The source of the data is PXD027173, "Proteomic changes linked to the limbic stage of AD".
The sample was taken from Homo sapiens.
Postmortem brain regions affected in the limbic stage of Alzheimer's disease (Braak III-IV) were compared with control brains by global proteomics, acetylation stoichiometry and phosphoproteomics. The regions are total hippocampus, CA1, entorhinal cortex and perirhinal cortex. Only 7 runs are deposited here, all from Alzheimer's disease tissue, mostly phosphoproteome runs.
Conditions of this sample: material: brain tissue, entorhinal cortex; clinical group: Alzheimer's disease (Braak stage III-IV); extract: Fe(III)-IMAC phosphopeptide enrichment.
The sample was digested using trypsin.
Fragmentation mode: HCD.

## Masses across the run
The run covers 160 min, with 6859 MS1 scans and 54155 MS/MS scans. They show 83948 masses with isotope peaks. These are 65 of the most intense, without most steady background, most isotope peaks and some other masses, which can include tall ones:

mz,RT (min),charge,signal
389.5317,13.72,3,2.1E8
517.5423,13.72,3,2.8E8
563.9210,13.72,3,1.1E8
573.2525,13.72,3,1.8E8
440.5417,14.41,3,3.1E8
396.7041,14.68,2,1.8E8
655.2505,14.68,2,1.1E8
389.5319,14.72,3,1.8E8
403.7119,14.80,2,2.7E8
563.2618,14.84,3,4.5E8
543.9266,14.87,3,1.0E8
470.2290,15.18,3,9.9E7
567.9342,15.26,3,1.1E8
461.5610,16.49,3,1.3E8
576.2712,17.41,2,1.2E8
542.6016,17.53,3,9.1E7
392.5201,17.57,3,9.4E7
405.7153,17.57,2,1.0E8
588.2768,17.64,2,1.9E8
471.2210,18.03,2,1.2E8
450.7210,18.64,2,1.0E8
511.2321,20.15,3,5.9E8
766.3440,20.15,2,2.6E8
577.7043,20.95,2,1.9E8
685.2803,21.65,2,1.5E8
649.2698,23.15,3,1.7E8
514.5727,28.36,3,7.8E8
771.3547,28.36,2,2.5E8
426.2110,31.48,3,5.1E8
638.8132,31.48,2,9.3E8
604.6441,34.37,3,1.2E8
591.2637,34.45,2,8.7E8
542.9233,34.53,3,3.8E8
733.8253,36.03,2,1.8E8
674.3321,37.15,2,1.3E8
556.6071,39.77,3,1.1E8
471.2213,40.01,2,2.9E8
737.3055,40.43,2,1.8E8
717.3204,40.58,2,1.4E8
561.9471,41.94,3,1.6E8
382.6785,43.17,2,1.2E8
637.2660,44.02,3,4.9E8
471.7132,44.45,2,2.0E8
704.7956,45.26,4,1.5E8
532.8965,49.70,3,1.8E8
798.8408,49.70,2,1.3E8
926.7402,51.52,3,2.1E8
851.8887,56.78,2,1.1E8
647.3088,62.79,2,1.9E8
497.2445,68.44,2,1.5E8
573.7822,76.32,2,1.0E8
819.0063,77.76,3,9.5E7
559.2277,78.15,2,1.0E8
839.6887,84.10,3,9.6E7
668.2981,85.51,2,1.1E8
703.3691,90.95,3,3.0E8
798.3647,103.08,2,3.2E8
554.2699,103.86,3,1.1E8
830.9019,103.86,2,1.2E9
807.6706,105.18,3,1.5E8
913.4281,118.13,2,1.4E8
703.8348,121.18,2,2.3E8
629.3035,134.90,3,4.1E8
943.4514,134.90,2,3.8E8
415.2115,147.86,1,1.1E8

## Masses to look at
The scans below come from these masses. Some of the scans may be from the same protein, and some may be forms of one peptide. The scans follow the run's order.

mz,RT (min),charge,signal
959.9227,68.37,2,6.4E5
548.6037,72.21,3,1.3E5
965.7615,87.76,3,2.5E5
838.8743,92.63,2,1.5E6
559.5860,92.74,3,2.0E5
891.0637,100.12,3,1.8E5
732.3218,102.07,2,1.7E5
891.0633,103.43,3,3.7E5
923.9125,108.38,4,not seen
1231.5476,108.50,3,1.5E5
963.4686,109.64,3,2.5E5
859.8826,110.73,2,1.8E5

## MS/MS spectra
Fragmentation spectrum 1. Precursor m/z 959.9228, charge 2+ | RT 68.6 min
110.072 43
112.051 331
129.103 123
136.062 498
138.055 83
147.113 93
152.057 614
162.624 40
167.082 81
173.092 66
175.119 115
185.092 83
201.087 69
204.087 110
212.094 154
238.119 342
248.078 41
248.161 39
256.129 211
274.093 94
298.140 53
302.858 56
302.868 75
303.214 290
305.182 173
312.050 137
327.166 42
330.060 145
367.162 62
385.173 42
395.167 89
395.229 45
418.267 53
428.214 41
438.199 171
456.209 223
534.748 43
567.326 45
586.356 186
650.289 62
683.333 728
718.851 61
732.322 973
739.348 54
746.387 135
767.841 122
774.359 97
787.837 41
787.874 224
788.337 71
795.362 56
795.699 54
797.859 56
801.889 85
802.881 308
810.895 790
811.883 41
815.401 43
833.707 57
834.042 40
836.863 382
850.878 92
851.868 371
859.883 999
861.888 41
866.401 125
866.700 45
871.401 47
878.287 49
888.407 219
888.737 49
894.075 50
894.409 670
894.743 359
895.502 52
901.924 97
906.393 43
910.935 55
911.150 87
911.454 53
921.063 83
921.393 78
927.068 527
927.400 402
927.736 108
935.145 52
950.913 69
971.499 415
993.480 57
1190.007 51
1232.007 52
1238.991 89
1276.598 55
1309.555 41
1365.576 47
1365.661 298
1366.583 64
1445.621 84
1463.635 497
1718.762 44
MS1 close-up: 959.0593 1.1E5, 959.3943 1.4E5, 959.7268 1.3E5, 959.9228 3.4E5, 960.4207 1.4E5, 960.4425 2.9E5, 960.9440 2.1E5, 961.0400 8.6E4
Annotated peaks:
  147.113 y1
  248.161 y2
  305.182 y3
  418.267 y4
  586.356 y6
  746.387 y7
  971.499 y10
  1309.555 y14
  1366.583 y15
  1463.635 y16
  732.322 y16^2
  767.841 y17^2
  1718.762 y19
  859.883 y19^2
  201.087 b2
  298.140 b3
  385.173 b4
  456.209 b5
  129.103 y1-H2O
  1365.661 y16-H3PO4
  1445.621 y16-H2O
  683.333 y16-H3PO4^2
  718.851 y17-H3PO4^2
  810.895 y19-H3PO4^2
  850.878 y19-H2O^2
  367.162 b4-H2O
  438.199 b5-H2O
  173.092 a2
  428.214 a5
  910.935 precursor-H3PO4^2
  950.913 precursor-H2O^2
  167.082 int. PS-H2O
  185.092 int. PS
  238.119 int. PSA-H2O
  256.129 int. PSA
Likeliest peptide: AEPSAPGGGGS(ph)PGAC(cam)PALGTK (near certain)

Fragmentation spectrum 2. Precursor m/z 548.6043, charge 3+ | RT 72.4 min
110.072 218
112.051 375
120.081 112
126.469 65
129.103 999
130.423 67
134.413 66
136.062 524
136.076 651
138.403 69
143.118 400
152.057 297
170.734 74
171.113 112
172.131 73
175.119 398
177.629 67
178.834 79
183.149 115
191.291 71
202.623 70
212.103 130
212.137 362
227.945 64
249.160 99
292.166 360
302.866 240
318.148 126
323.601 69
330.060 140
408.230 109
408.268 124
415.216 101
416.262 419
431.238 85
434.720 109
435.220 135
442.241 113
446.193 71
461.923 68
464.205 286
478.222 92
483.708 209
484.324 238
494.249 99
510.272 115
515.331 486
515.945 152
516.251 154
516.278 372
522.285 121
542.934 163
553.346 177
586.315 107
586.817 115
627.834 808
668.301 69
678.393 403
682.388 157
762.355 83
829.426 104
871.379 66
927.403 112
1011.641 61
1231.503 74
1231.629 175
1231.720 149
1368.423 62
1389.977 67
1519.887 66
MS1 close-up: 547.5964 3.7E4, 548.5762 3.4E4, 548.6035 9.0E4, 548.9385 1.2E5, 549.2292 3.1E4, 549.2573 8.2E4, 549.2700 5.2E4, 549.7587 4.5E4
Annotated peaks:
  175.119 y1
  416.262 y4
  515.331 y5
  678.393 y6
  408.230 y7^2
  522.285 y9^2
  586.315 y10^2
  494.249 y12^3
  292.166 b2
  483.708 b7^2
  627.834 y11-H3PO4^2
  434.720 b7-H3PO4^2
  516.251 b8-H3PO4^2
  515.945 precursor-H3PO4^3
  110.072 immonium H
  136.076 immonium Y
  586.817 y10^2 iso1
Likeliest peptide: YKT(ph)QIDHYVGIAR (near certain)

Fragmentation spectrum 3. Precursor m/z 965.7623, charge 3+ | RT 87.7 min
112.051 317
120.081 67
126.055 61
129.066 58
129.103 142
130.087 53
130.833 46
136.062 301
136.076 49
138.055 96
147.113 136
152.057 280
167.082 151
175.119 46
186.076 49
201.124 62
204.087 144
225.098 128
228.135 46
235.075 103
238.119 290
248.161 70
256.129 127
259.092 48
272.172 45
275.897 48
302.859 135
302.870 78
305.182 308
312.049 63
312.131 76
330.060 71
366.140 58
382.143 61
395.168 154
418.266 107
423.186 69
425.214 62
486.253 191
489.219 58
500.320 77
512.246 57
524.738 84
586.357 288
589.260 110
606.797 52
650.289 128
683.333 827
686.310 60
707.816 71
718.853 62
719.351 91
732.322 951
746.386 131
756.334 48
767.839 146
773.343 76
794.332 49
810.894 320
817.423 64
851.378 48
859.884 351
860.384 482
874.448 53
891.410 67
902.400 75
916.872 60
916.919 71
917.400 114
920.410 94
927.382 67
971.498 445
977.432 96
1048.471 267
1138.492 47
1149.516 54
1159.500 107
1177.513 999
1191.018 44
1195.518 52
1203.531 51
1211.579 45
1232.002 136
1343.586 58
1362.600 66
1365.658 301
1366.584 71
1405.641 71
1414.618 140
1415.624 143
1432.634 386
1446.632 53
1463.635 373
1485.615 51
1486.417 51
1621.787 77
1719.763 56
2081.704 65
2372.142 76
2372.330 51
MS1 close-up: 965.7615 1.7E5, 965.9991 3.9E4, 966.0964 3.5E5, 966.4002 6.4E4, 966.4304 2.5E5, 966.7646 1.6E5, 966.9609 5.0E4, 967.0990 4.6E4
Compared with scan 1, this peptide measures about 976.43 Da heavier. Shared peaks include that scan's y6, y7, y10, y15, y16, y16^2, y17^2 and y19^2. Shifted by that mass: that scan's b2 to 1177.513 (b12 here), b5 to 1432.634 (b15 here).
Annotated peaks:
  147.113 y1
  248.161 y2
  305.182 y3
  418.266 y4
  586.357 y6
  746.386 y7
  817.423 y8
  874.448 y9
  971.498 y10
  486.253 y10^2
  1138.492 y11
  1195.518 y12
  1366.584 y15
  1463.635 y16
  732.322 y16^2
  767.839 y17^2
  859.884 y19^2
  225.098 b2
  312.131 b3
  425.214 b4
  512.246 b5
  686.310 b7
  773.343 b8
  920.410 b9
  977.432 b10
  489.219 b10^2
  1048.471 b11
  524.738 b11^2
  1177.513 b12
  589.260 b12^2
  1432.634 b15
  129.103 y1-H2O
  130.087 y1-NH3
  201.124 y4-NH3^2
  1211.579 y14-H3PO4
  1365.658 y16-H3PO4
  683.333 y16-H3PO4^2
  718.853 y17-H3PO4^2
  810.894 y19-H3PO4^2
  902.400 b9-H2O
  1159.500 b12-H2O
  1343.586 b14-H2O
  1414.618 b15-H2O
  707.816 b15-H2O^2
  1149.516 a12
  129.066 int. GA
  238.119 int. PSA-H2O
  256.129 int. PSA
  120.081 immonium F
  719.351 y17-H3PO4^2 iso1
  860.384 y19^2 iso1
  1415.624 b15-H2O iso1
Likeliest peptide: SHSISSSSFGAEPSAPGGGGS(ph)PGAC(cam)PALGTK (near certain)

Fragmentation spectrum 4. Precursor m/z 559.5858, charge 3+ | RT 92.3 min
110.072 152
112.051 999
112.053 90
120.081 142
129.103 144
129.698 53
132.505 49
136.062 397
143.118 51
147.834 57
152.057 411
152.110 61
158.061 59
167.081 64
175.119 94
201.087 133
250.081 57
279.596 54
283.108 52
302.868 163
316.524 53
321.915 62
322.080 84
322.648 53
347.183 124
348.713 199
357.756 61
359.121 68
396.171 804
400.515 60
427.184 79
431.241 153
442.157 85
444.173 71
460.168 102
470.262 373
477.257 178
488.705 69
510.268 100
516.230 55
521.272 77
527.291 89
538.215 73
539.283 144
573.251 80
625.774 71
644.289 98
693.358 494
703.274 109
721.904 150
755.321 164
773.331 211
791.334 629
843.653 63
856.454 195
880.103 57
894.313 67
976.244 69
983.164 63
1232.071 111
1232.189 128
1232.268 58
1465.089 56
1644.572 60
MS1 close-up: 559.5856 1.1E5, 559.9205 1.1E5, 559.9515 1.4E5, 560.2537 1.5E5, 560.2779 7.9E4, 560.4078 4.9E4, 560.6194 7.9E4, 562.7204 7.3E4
Annotated peaks:
  470.262 y4
  791.334 y7
  396.171 y7^2
  359.121 b3
  460.168 b4
  573.251 b5
  644.289 b6
  773.331 b7
  129.103 y1-H2O
  539.283 y5-H3PO4
  693.358 y7-H3PO4
  347.183 y7-H3PO4^2
  442.157 b4-H2O
  755.321 b7-H2O
  322.080 int. PGS(ph)
Likeliest peptide: QDDTLAELPGS(ph)PPEK (near certain)

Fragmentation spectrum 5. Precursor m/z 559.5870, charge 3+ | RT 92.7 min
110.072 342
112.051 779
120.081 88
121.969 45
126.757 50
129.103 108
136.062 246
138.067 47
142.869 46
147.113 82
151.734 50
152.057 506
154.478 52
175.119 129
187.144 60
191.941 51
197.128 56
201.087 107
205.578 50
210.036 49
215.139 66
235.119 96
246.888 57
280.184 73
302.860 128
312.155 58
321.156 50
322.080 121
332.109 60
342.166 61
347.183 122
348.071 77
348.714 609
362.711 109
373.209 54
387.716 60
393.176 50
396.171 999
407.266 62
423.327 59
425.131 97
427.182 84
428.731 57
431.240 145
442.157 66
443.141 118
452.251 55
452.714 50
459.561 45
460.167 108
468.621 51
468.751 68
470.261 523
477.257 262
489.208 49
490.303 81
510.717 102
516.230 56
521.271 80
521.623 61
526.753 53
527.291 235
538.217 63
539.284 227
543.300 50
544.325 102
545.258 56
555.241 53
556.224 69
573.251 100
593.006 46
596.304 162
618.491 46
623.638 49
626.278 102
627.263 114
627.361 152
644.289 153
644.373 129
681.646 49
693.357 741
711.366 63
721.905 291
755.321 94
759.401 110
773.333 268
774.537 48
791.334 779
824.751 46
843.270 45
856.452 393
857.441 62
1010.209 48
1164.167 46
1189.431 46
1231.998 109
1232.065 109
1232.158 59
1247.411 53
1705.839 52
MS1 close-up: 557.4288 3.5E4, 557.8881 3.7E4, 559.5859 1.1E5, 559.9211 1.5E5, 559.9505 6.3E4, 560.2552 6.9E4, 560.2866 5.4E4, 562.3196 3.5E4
The same precursor as scan 4 and at about the same time. Recurring here: scan 4's b4, b5, b6, b7, y4, y7 and y7^2.
Annotated peaks:
  147.113 y1
  373.209 y3
  470.261 y4
  791.334 y7
  396.171 y7^2
  452.714 y8^2
  460.167 b4
  573.251 b5
  644.289 b6
  773.333 b7
  129.103 y1-H2O
  452.251 y4-H2O
  539.284 y5-H3PO4
  596.304 y6-H3PO4
  693.357 y7-H3PO4
  347.183 y7-H3PO4^2
  442.157 b4-H2O
  443.141 b4-NH3
  555.241 b5-H2O
  556.224 b5-NH3
  626.278 b6-H2O
  627.263 b6-NH3
  755.321 b7-H2O
  545.258 a5
  322.080 int. PGS(ph)
  332.109 int. DDT
Likeliest peptide: QDDTLAELPGS(ph)PPEK (near certain)

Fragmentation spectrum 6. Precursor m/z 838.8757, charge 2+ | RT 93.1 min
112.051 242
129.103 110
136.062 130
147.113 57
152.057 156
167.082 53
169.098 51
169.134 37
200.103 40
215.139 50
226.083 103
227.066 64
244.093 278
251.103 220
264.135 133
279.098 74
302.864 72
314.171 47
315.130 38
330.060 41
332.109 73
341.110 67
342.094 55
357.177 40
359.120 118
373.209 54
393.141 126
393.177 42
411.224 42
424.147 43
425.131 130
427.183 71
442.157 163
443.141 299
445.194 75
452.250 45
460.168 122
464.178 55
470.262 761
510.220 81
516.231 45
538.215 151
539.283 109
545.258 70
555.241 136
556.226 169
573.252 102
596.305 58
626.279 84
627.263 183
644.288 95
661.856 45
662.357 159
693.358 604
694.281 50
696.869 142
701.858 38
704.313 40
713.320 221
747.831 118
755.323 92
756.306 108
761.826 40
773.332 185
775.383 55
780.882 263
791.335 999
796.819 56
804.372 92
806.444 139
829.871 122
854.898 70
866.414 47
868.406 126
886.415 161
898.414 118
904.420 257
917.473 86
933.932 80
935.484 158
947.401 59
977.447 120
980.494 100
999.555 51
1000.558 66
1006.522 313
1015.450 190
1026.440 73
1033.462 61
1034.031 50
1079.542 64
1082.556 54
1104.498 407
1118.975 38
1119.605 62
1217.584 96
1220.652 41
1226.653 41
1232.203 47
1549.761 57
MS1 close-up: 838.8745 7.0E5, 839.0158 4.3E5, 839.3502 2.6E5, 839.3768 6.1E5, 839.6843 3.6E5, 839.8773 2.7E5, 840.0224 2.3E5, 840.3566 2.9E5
Same neutral mass as scan 4, at another charge. The peaks in common include scan 4's b3, b4, b5, b6, b7, y4 and y7.
Annotated peaks:
  147.113 y1
  373.209 y3
  470.262 y4
  694.281 y6
  791.335 y7
  904.420 y8
  1033.462 y9
  1104.498 y10
  1217.584 y11
  244.093 b2
  359.120 b3
  460.168 b4
  573.252 b5
  644.288 b6
  773.332 b7
  886.415 b8
  129.103 y1-H2O
  452.250 y4-H2O
  539.283 y5-H3PO4
  596.305 y6-H3PO4
  693.358 y7-H3PO4
  806.444 y8-H3PO4
  935.484 y9-H3PO4
  1015.450 y9-H2O
  1006.522 y10-H3PO4
  1119.605 y11-H3PO4
  1220.652 y12-H3PO4
  226.083 b2-H2O
  227.066 b2-NH3
  341.110 b3-H2O
  342.094 b3-NH3
  442.157 b4-H2O
  443.141 b4-NH3
  555.241 b5-H2O
  556.226 b5-NH3
  626.279 b6-H2O
  627.263 b6-NH3
  755.323 b7-H2O
  756.306 b7-NH3
  868.406 b8-H2O
  545.258 a5
  829.871 precursor-H2O^2
  215.139 int. TL
  314.171 int. LAE
  332.109 int. DDT
  411.224 int. AELP
  445.194 int. DDTL
Likeliest peptide: QDDTLAELPGS(ph)PPEK (near certain)

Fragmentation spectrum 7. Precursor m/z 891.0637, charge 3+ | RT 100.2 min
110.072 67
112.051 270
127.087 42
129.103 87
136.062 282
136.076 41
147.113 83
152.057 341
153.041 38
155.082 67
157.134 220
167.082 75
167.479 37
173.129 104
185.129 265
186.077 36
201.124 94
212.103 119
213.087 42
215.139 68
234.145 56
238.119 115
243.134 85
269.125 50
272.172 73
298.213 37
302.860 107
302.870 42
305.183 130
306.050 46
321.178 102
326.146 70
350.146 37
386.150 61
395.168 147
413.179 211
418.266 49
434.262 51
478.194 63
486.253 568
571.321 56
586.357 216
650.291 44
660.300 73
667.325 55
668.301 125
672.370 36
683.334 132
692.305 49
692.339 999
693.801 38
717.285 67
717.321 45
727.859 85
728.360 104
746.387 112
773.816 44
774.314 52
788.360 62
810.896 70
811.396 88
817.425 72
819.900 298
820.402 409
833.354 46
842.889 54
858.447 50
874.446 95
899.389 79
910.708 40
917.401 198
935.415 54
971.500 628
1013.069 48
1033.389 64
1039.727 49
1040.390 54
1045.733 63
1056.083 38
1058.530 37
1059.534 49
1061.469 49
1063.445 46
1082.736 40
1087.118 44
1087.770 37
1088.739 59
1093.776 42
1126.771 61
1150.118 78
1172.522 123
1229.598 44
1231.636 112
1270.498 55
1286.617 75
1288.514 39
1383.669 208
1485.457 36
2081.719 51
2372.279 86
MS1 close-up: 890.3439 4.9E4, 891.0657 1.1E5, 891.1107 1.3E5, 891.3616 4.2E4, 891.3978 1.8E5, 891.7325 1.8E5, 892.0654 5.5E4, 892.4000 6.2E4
Annotated peaks:
  147.113 y1
  305.183 y3
  418.266 y4
  586.357 y6
  746.387 y7
  817.425 y8
  874.446 y9
  971.500 y10
  486.253 y10^2
  1058.530 y11
  1229.598 y14
  1286.617 y15
  1383.669 y16
  692.339 y16^2
  727.859 y17^2
  819.900 y19^2
  201.124 b2
  1033.389 b10
  1288.514 b13
  129.103 y1-H2O
  683.334 y16-H2O^2
  810.896 y19-H2O^2
  935.415 b10-H3PO4
  1270.498 b13-H2O
  173.129 a2
  127.087 int. PG-CO
  155.082 int. PG
  157.134 int. AL-CO
  185.129 int. AL
  212.103 int. PGG
  269.125 int. PGGG
  326.146 int. PGGGG
  386.150 int. PGAC(cam)
  413.179 int. PGGGGS
  728.360 y17^2 iso1
  811.396 y19-H2O^2 iso1
  820.402 y19^2 iso1
  1059.534 y11 iso1
Likeliest peptide: SISSS(ph)SFGAEPSAPGGGGSPGAC(cam)PALGTK (long shot) or SISS(ph)SSFGAEPSAPGGGGSPGAC(cam)PALGTK (long shot) or SIS(ph)SSSFGAEPSAPGGGGSPGAC(cam)PALGTK (long shot) or SISSSS(ph)FGAEPSAPGGGGSPGAC(cam)PALGTK (long shot)
The doubt is over which residue is modified.

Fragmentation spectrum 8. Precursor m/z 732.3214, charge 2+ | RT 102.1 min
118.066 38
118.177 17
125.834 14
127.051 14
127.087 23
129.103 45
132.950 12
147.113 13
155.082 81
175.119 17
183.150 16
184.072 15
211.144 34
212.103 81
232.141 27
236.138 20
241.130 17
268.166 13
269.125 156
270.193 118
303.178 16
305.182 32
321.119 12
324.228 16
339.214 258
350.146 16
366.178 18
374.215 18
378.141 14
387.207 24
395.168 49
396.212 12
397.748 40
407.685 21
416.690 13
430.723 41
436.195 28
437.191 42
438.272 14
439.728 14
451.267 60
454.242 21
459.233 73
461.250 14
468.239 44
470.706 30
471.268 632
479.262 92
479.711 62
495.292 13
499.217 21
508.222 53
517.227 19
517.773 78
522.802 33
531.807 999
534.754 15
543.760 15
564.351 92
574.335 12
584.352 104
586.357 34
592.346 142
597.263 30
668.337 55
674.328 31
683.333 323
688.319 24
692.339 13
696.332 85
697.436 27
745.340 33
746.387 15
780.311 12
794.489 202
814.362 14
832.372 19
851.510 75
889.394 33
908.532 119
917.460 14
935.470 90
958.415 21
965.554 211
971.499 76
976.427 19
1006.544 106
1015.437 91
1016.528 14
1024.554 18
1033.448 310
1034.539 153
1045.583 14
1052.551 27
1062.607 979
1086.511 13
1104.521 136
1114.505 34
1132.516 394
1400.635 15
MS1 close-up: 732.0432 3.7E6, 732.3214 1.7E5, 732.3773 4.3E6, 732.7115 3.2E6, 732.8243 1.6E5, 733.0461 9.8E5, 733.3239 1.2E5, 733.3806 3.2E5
Compared with scan 1, this peptide measures about 455.20 Da lighter. The peaks in common include scan 1's y1, y3, y6, y7 and y10.
Annotated peaks:
  147.113 y1
  305.182 y3
  586.357 y6
  746.387 y7
  971.499 y10
  155.082 b2
  212.103 b3
  269.125 b4
  129.103 y1-H2O
  395.168 b6-H3PO4
  780.311 b10-H3PO4
  127.087 a2
  241.130 a4
  683.333 precursor-H3PO4^2
Likeliest peptide: PGGGGS(ph)PGAC(cam)PALGTK (very likely)

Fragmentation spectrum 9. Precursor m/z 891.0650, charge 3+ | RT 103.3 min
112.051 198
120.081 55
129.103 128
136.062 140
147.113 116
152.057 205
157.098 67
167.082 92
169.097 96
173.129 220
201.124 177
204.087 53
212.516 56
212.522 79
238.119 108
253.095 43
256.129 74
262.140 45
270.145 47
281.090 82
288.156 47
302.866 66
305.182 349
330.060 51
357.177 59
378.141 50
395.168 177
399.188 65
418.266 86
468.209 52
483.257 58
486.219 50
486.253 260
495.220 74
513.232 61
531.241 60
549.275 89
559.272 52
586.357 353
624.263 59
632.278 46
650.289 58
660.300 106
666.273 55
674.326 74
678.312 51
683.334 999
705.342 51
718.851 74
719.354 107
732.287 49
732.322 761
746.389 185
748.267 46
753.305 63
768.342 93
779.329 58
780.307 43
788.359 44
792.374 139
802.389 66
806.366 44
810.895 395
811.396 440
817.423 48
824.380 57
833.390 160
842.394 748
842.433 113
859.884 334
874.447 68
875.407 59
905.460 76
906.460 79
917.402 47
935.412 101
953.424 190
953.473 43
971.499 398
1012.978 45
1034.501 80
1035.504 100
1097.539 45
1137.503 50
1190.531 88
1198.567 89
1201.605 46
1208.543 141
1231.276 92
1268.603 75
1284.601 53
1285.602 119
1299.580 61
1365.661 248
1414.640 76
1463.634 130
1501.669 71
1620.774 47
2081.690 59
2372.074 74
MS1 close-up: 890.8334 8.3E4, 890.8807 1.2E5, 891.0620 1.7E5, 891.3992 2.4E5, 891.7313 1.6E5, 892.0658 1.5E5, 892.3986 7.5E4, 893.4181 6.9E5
Compared with scan 3, this peptide measures about 224.09 Da lighter. Recurring here: that scan's y7, y8, y9, y10, y10^2, y16, y16^2 and y19^2. Moved by the same mass: scan 3's b4 to 201.124 (b2 here), b5 to 288.156 (b3 here), b11 to 824.380 (b9 here), b12 to 953.424 (b10 here), b15 to 1208.543 (b13 here).
Annotated peaks:
  147.113 y1
  305.182 y3
  418.266 y4
  586.357 y6
  746.389 y7
  817.423 y8
  874.447 y9
  971.499 y10
  486.253 y10^2
  1463.634 y16
  732.322 y16^2
  859.884 y19^2
  201.124 b2
  288.156 b3
  824.380 b9
  953.424 b10
  1137.503 b12
  1208.543 b13
  129.103 y1-H2O
  1097.539 y12-H3PO4
  549.275 y12-H3PO4^2
  1268.603 y15-H3PO4
  1365.661 y16-H3PO4
  683.334 y16-H3PO4^2
  718.851 y17-H3PO4^2
  1620.774 y19-H3PO4
  810.895 y19-H3PO4^2
  1012.978 y23-H3PO4^2
  270.145 b3-H2O
  357.177 b4-H2O
  531.241 b6-H2O
  678.312 b7-H2O
  806.366 b9-H2O
  935.412 b10-H2O
  1190.531 b13-H2O
  173.129 a2
  169.097 int. AP
  238.119 int. PSA-H2O
  256.129 int. PSA
  120.081 immonium F
  719.354 y17-H3PO4^2 iso1
  811.396 y19-H3PO4^2 iso1
Likeliest peptide: SISSSSFGAEPSAPGGGGS(ph)PGAC(cam)PALGTK (near certain)

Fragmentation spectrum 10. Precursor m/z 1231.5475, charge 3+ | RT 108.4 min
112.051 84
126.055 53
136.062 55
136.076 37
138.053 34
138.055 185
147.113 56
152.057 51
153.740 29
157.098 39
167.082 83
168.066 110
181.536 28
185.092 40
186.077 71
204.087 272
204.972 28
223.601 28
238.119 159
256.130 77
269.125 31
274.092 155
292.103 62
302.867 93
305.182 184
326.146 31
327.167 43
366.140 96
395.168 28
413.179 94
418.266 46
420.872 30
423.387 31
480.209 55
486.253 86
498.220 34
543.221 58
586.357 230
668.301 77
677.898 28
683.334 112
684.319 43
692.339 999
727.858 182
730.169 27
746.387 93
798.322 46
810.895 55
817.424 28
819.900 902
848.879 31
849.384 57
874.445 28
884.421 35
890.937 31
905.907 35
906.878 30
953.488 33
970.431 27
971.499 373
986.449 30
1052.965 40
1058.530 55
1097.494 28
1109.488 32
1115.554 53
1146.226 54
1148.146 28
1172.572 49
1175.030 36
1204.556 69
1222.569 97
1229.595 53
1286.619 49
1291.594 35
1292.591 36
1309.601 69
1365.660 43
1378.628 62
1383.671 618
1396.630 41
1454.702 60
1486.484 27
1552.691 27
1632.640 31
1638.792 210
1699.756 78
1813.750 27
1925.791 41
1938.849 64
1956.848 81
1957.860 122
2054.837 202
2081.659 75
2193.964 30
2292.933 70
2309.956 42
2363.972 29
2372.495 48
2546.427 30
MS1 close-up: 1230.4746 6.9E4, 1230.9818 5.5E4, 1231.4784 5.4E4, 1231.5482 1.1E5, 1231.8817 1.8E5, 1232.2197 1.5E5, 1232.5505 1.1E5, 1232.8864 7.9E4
Compared with scan 3, the neutral mass is about 797.36 Da heavier. Shared peaks include that scan's y3, y4, y6, y7, y8, y9, y10 and y10^2. Shifted by that mass: scan 3's b3 to 1109.488 (b11 here), b4 to 1222.569 (b12 here), b5 to 1309.601 (b13 here).
Annotated peaks:
  147.113 y1
  305.182 y3
  418.266 y4
  586.357 y6
  746.387 y7
  817.424 y8
  874.445 y9
  971.499 y10
  486.253 y10^2
  1058.530 y11
  1115.554 y12
  1172.572 y13
  1229.595 y14
  1286.619 y15
  1383.671 y16
  692.339 y16^2
  1454.702 y17
  727.858 y17^2
  1638.792 y19
  819.900 y19^2
  884.421 y20^2
  498.220 b5
  1109.488 b11
  1222.569 b12
  1309.601 b13
  1396.630 b14
  1925.791 b19
  2054.837 b20
  2309.956 b23
  953.488 y10-H2O
  1365.660 y16-H2O
  683.334 y16-H2O^2
  810.895 y19-H2O^2
  480.209 b5-H2O
  1204.556 b12-H2O
  1291.594 b13-H2O
  1378.628 b14-H2O
  1552.691 b16-H3PO4
  1699.756 b17-H3PO4
  1956.848 b20-H3PO4
  2292.933 b23-NH3
  157.098 int. PS-CO
  167.082 int. PS-H2O
  185.092 int. PS
  238.119 int. PSA-H2O
  256.130 int. PSA
  269.125 int. PGGG
  326.146 int. PGGGG
  327.167 int. PSAA
  413.179 int. PGGGGS
  1292.591 b13-H2O iso1
  1957.860 b20-H3PO4 iso1
Likeliest peptide: (ac)-AEPSAATQSHSISSSS(ph)FGAEPSAPGGGGSPGAC(cam)PALGTK (toss-up) or (ac)-AEPSAATQSHSISSS(ph)SFGAEPSAPGGGGSPGAC(cam)PALGTK (long shot) or (ac)-AEPSAATQSHSISS(ph)SSFGAEPSAPGGGGSPGAC(cam)PALGTK (long shot)
The doubt is over which residue is modified.

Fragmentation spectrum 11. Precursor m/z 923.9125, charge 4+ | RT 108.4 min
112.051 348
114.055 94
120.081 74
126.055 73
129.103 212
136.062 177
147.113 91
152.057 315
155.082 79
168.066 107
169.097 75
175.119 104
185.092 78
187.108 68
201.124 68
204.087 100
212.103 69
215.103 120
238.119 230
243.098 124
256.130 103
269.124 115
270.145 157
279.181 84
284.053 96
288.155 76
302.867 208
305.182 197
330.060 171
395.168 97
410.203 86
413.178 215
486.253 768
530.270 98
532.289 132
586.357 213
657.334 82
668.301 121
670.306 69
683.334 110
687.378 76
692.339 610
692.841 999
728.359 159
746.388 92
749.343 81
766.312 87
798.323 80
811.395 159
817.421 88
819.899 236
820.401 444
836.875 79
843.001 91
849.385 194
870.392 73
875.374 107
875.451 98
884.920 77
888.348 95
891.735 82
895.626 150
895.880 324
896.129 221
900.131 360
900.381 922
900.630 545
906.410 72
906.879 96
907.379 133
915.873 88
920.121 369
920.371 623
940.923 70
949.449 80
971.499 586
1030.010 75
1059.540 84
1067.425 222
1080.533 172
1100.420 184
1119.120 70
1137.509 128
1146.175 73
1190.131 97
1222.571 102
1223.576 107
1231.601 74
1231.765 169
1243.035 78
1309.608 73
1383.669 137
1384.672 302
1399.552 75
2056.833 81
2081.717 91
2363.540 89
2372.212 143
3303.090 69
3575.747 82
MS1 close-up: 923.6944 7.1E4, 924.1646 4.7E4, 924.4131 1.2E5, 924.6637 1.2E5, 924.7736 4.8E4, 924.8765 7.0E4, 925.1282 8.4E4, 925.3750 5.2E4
Annotated peaks:
  147.113 y1
  305.182 y3
  586.357 y6
  746.388 y7
  817.421 y8
  971.499 y10
  486.253 y10^2
  1383.669 y16
  692.339 y16^2
  819.899 y19^2
  114.055 b1
  243.098 b2
  670.306 b7
  1222.571 b12
  1309.608 b13
  129.103 y1-H2O
  288.155 y3-NH3
  201.124 y4-NH3^2
  683.334 y16-H2O^2
  811.395 y19-NH3^2
  215.103 a2
  212.103 int. PGG
  238.119 int. PSA-H2O
  256.130 int. PSA
  269.124 int. PGGG
  410.203 int. PSAPG
  413.178 int. PGGGGS
  120.081 immonium F
  692.841 y16^2 iso1
  820.401 y19^2 iso1
  1223.576 b12 iso1
Likeliest peptide: (ac)-AEPSAATQSHSISS(ph)SSFGAEPSAPGGGGSPGAC(cam)PALGTK (long shot) or (ac)-AEPSAATQSHSISSS(ph)SFGAEPSAPGGGGSPGAC(cam)PALGTK (long shot) or (ac)-AEPSAATQSHSISSSS(ph)FGAEPSAPGGGGSPGAC(cam)PALGTK (long shot)
The doubt is over which residue is modified.

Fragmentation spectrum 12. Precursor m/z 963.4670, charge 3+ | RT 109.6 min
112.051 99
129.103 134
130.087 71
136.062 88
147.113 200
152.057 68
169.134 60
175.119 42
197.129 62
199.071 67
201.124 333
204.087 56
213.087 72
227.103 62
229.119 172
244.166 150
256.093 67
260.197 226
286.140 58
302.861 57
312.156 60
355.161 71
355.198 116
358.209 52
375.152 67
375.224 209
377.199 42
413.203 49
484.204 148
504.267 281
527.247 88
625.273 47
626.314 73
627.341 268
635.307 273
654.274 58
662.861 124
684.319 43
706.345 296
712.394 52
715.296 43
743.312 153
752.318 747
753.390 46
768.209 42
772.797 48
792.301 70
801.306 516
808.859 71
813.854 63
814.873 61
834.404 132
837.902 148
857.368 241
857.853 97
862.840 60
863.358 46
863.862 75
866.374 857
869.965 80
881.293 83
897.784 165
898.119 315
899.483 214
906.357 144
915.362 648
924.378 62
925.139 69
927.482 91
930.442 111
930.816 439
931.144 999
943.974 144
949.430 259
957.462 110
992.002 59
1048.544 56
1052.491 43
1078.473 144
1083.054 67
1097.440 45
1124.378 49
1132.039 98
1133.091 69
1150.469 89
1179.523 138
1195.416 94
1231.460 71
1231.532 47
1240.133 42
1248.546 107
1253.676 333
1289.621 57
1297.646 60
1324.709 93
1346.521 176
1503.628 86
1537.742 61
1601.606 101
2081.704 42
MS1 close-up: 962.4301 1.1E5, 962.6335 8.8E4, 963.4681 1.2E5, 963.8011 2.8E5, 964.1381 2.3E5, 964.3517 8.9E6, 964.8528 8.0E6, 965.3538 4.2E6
Annotated peaks:
  147.113 y1
  244.166 y2
  358.209 y3
  899.483 y8
  1253.676 y11
  627.341 y11^2
  1324.709 y12
  662.861 y12^2
  712.394 y13^2
  869.965 y16^2
  927.482 y17^2
  992.002 y18^2
  1048.544 y19^2
  1132.039 y20^2
  930.442 y25^3
  197.129 b2
  312.156 b3
  413.203 b4
  527.247 b5
  626.314 b6
  1150.469 b10
  129.103 y1-H2O
  130.087 y1-NH3
  286.140 y5-NH3^2
  1083.054 y20-H3PO4^2
  1240.133 y23-H3PO4^2
  1297.646 y24-H3PO4^2
  1052.491 b10-H3PO4
  1231.532 b11-H2O
  1537.742 b15-H3PO4
  169.134 a2
  930.816 precursor-H3PO4^3
  957.462 precursor-H2O^3
  355.198 int. PEK
  931.144 precursor-H3PO4^3 iso1
Likeliest peptide: VPDTNVS(ph)LEDVSEVAPEKPITTENPK (near certain)

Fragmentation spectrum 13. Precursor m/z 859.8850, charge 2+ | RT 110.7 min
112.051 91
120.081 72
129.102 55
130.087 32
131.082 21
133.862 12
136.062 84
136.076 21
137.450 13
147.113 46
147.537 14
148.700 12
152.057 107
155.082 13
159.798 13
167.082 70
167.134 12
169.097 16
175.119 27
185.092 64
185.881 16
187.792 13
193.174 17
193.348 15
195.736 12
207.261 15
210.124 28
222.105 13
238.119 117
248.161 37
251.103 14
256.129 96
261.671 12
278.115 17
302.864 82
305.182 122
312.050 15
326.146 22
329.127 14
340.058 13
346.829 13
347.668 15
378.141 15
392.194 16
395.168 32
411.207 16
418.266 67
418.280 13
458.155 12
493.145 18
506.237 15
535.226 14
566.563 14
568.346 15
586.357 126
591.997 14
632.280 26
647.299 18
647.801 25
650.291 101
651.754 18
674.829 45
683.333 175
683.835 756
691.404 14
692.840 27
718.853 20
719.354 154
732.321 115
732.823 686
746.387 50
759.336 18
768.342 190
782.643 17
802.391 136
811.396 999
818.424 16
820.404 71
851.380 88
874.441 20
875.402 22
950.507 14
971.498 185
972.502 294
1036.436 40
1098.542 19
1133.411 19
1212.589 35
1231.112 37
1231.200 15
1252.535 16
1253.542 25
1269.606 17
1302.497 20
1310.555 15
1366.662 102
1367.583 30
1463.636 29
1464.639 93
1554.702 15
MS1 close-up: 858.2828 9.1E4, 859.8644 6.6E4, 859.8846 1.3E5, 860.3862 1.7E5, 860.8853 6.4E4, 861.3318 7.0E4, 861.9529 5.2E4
Relative to scan 1, the neutral mass is about 200.08 Da lighter. The peaks in common include that scan's y2, y3, y4, y6, y7, y10, y16 and y16^2. Shifted by that mass: scan 1's b4 to 185.092 (b2 here), b5 to 256.129 (b3 here).
Annotated peaks:
  147.113 y1
  248.161 y2
  305.182 y3
  418.266 y4
  586.357 y6
  746.387 y7
  874.441 y9
  971.498 y10
  1252.535 y13
  1463.636 y16
  732.321 y16^2
  185.092 b2
  256.129 b3
  1133.411 b13
  129.102 y1-H2O
  130.087 y1-NH3
  568.346 y6-H2O
  683.333 y16-H3PO4^2
  718.853 y17-H3PO4^2
  167.082 b2-H2O
  238.119 b3-H2O
  392.194 b5-H2O
  506.237 b7-H2O
  650.291 b9-H3PO4
  875.402 b12-H3PO4
  326.146 int. PGGGG
  329.127 int. AC(cam)P
  493.145 int. PGGGGS(ph)
Likeliest peptide: PSAPGGGGS(ph)PGAC(cam)PALGTK (near certain)

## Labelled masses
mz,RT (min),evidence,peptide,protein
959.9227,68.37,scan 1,AEPSAPGGGGS(ph)PGAC(cam)PALGTK,RTN3
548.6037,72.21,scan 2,YKT(ph)QIDHYVGIAR,RTN3
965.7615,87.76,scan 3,SHSISSSSFGAEPSAPGGGGS(ph)PGAC(cam)PALGTK,RTN3
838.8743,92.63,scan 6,QDDTLAELPGS(ph)PPEK,RTN3
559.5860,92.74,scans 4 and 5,QDDTLAELPGS(ph)PPEK,RTN3
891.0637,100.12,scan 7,SISSS(ph)SFGAEPSAPGGGGSPGAC(cam)PALGTK (site uncertain),RTN3
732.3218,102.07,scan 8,PGGGGS(ph)PGAC(cam)PALGTK,RTN3
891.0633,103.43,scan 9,SISSSSFGAEPSAPGGGGS(ph)PGAC(cam)PALGTK,RTN3
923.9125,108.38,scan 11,(ac)-AEPSAATQSHSISS(ph)SSFGAEPSAPGGGGSPGAC(cam)PALGTK (site uncertain),RTN3
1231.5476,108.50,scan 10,(ac)-AEPSAATQSHSISSSS(ph)FGAEPSAPGGGGSPGAC(cam)PALGTK (site uncertain),RTN3
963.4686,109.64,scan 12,VPDTNVS(ph)LEDVSEVAPEKPITTENPK,RTN3
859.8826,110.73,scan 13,PSAPGGGGS(ph)PGAC(cam)PALGTK,RTN3

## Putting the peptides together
- Scans 1, 2, 3, 4, 5, 6, 7, 8, 9, 10, 11, 12 and 13: 9 peptides of Reticulon-3 (RTN3, O95197). These scans cover residues 2-40, 443-457, 585-610 and 997-1009 of its 1032 residues.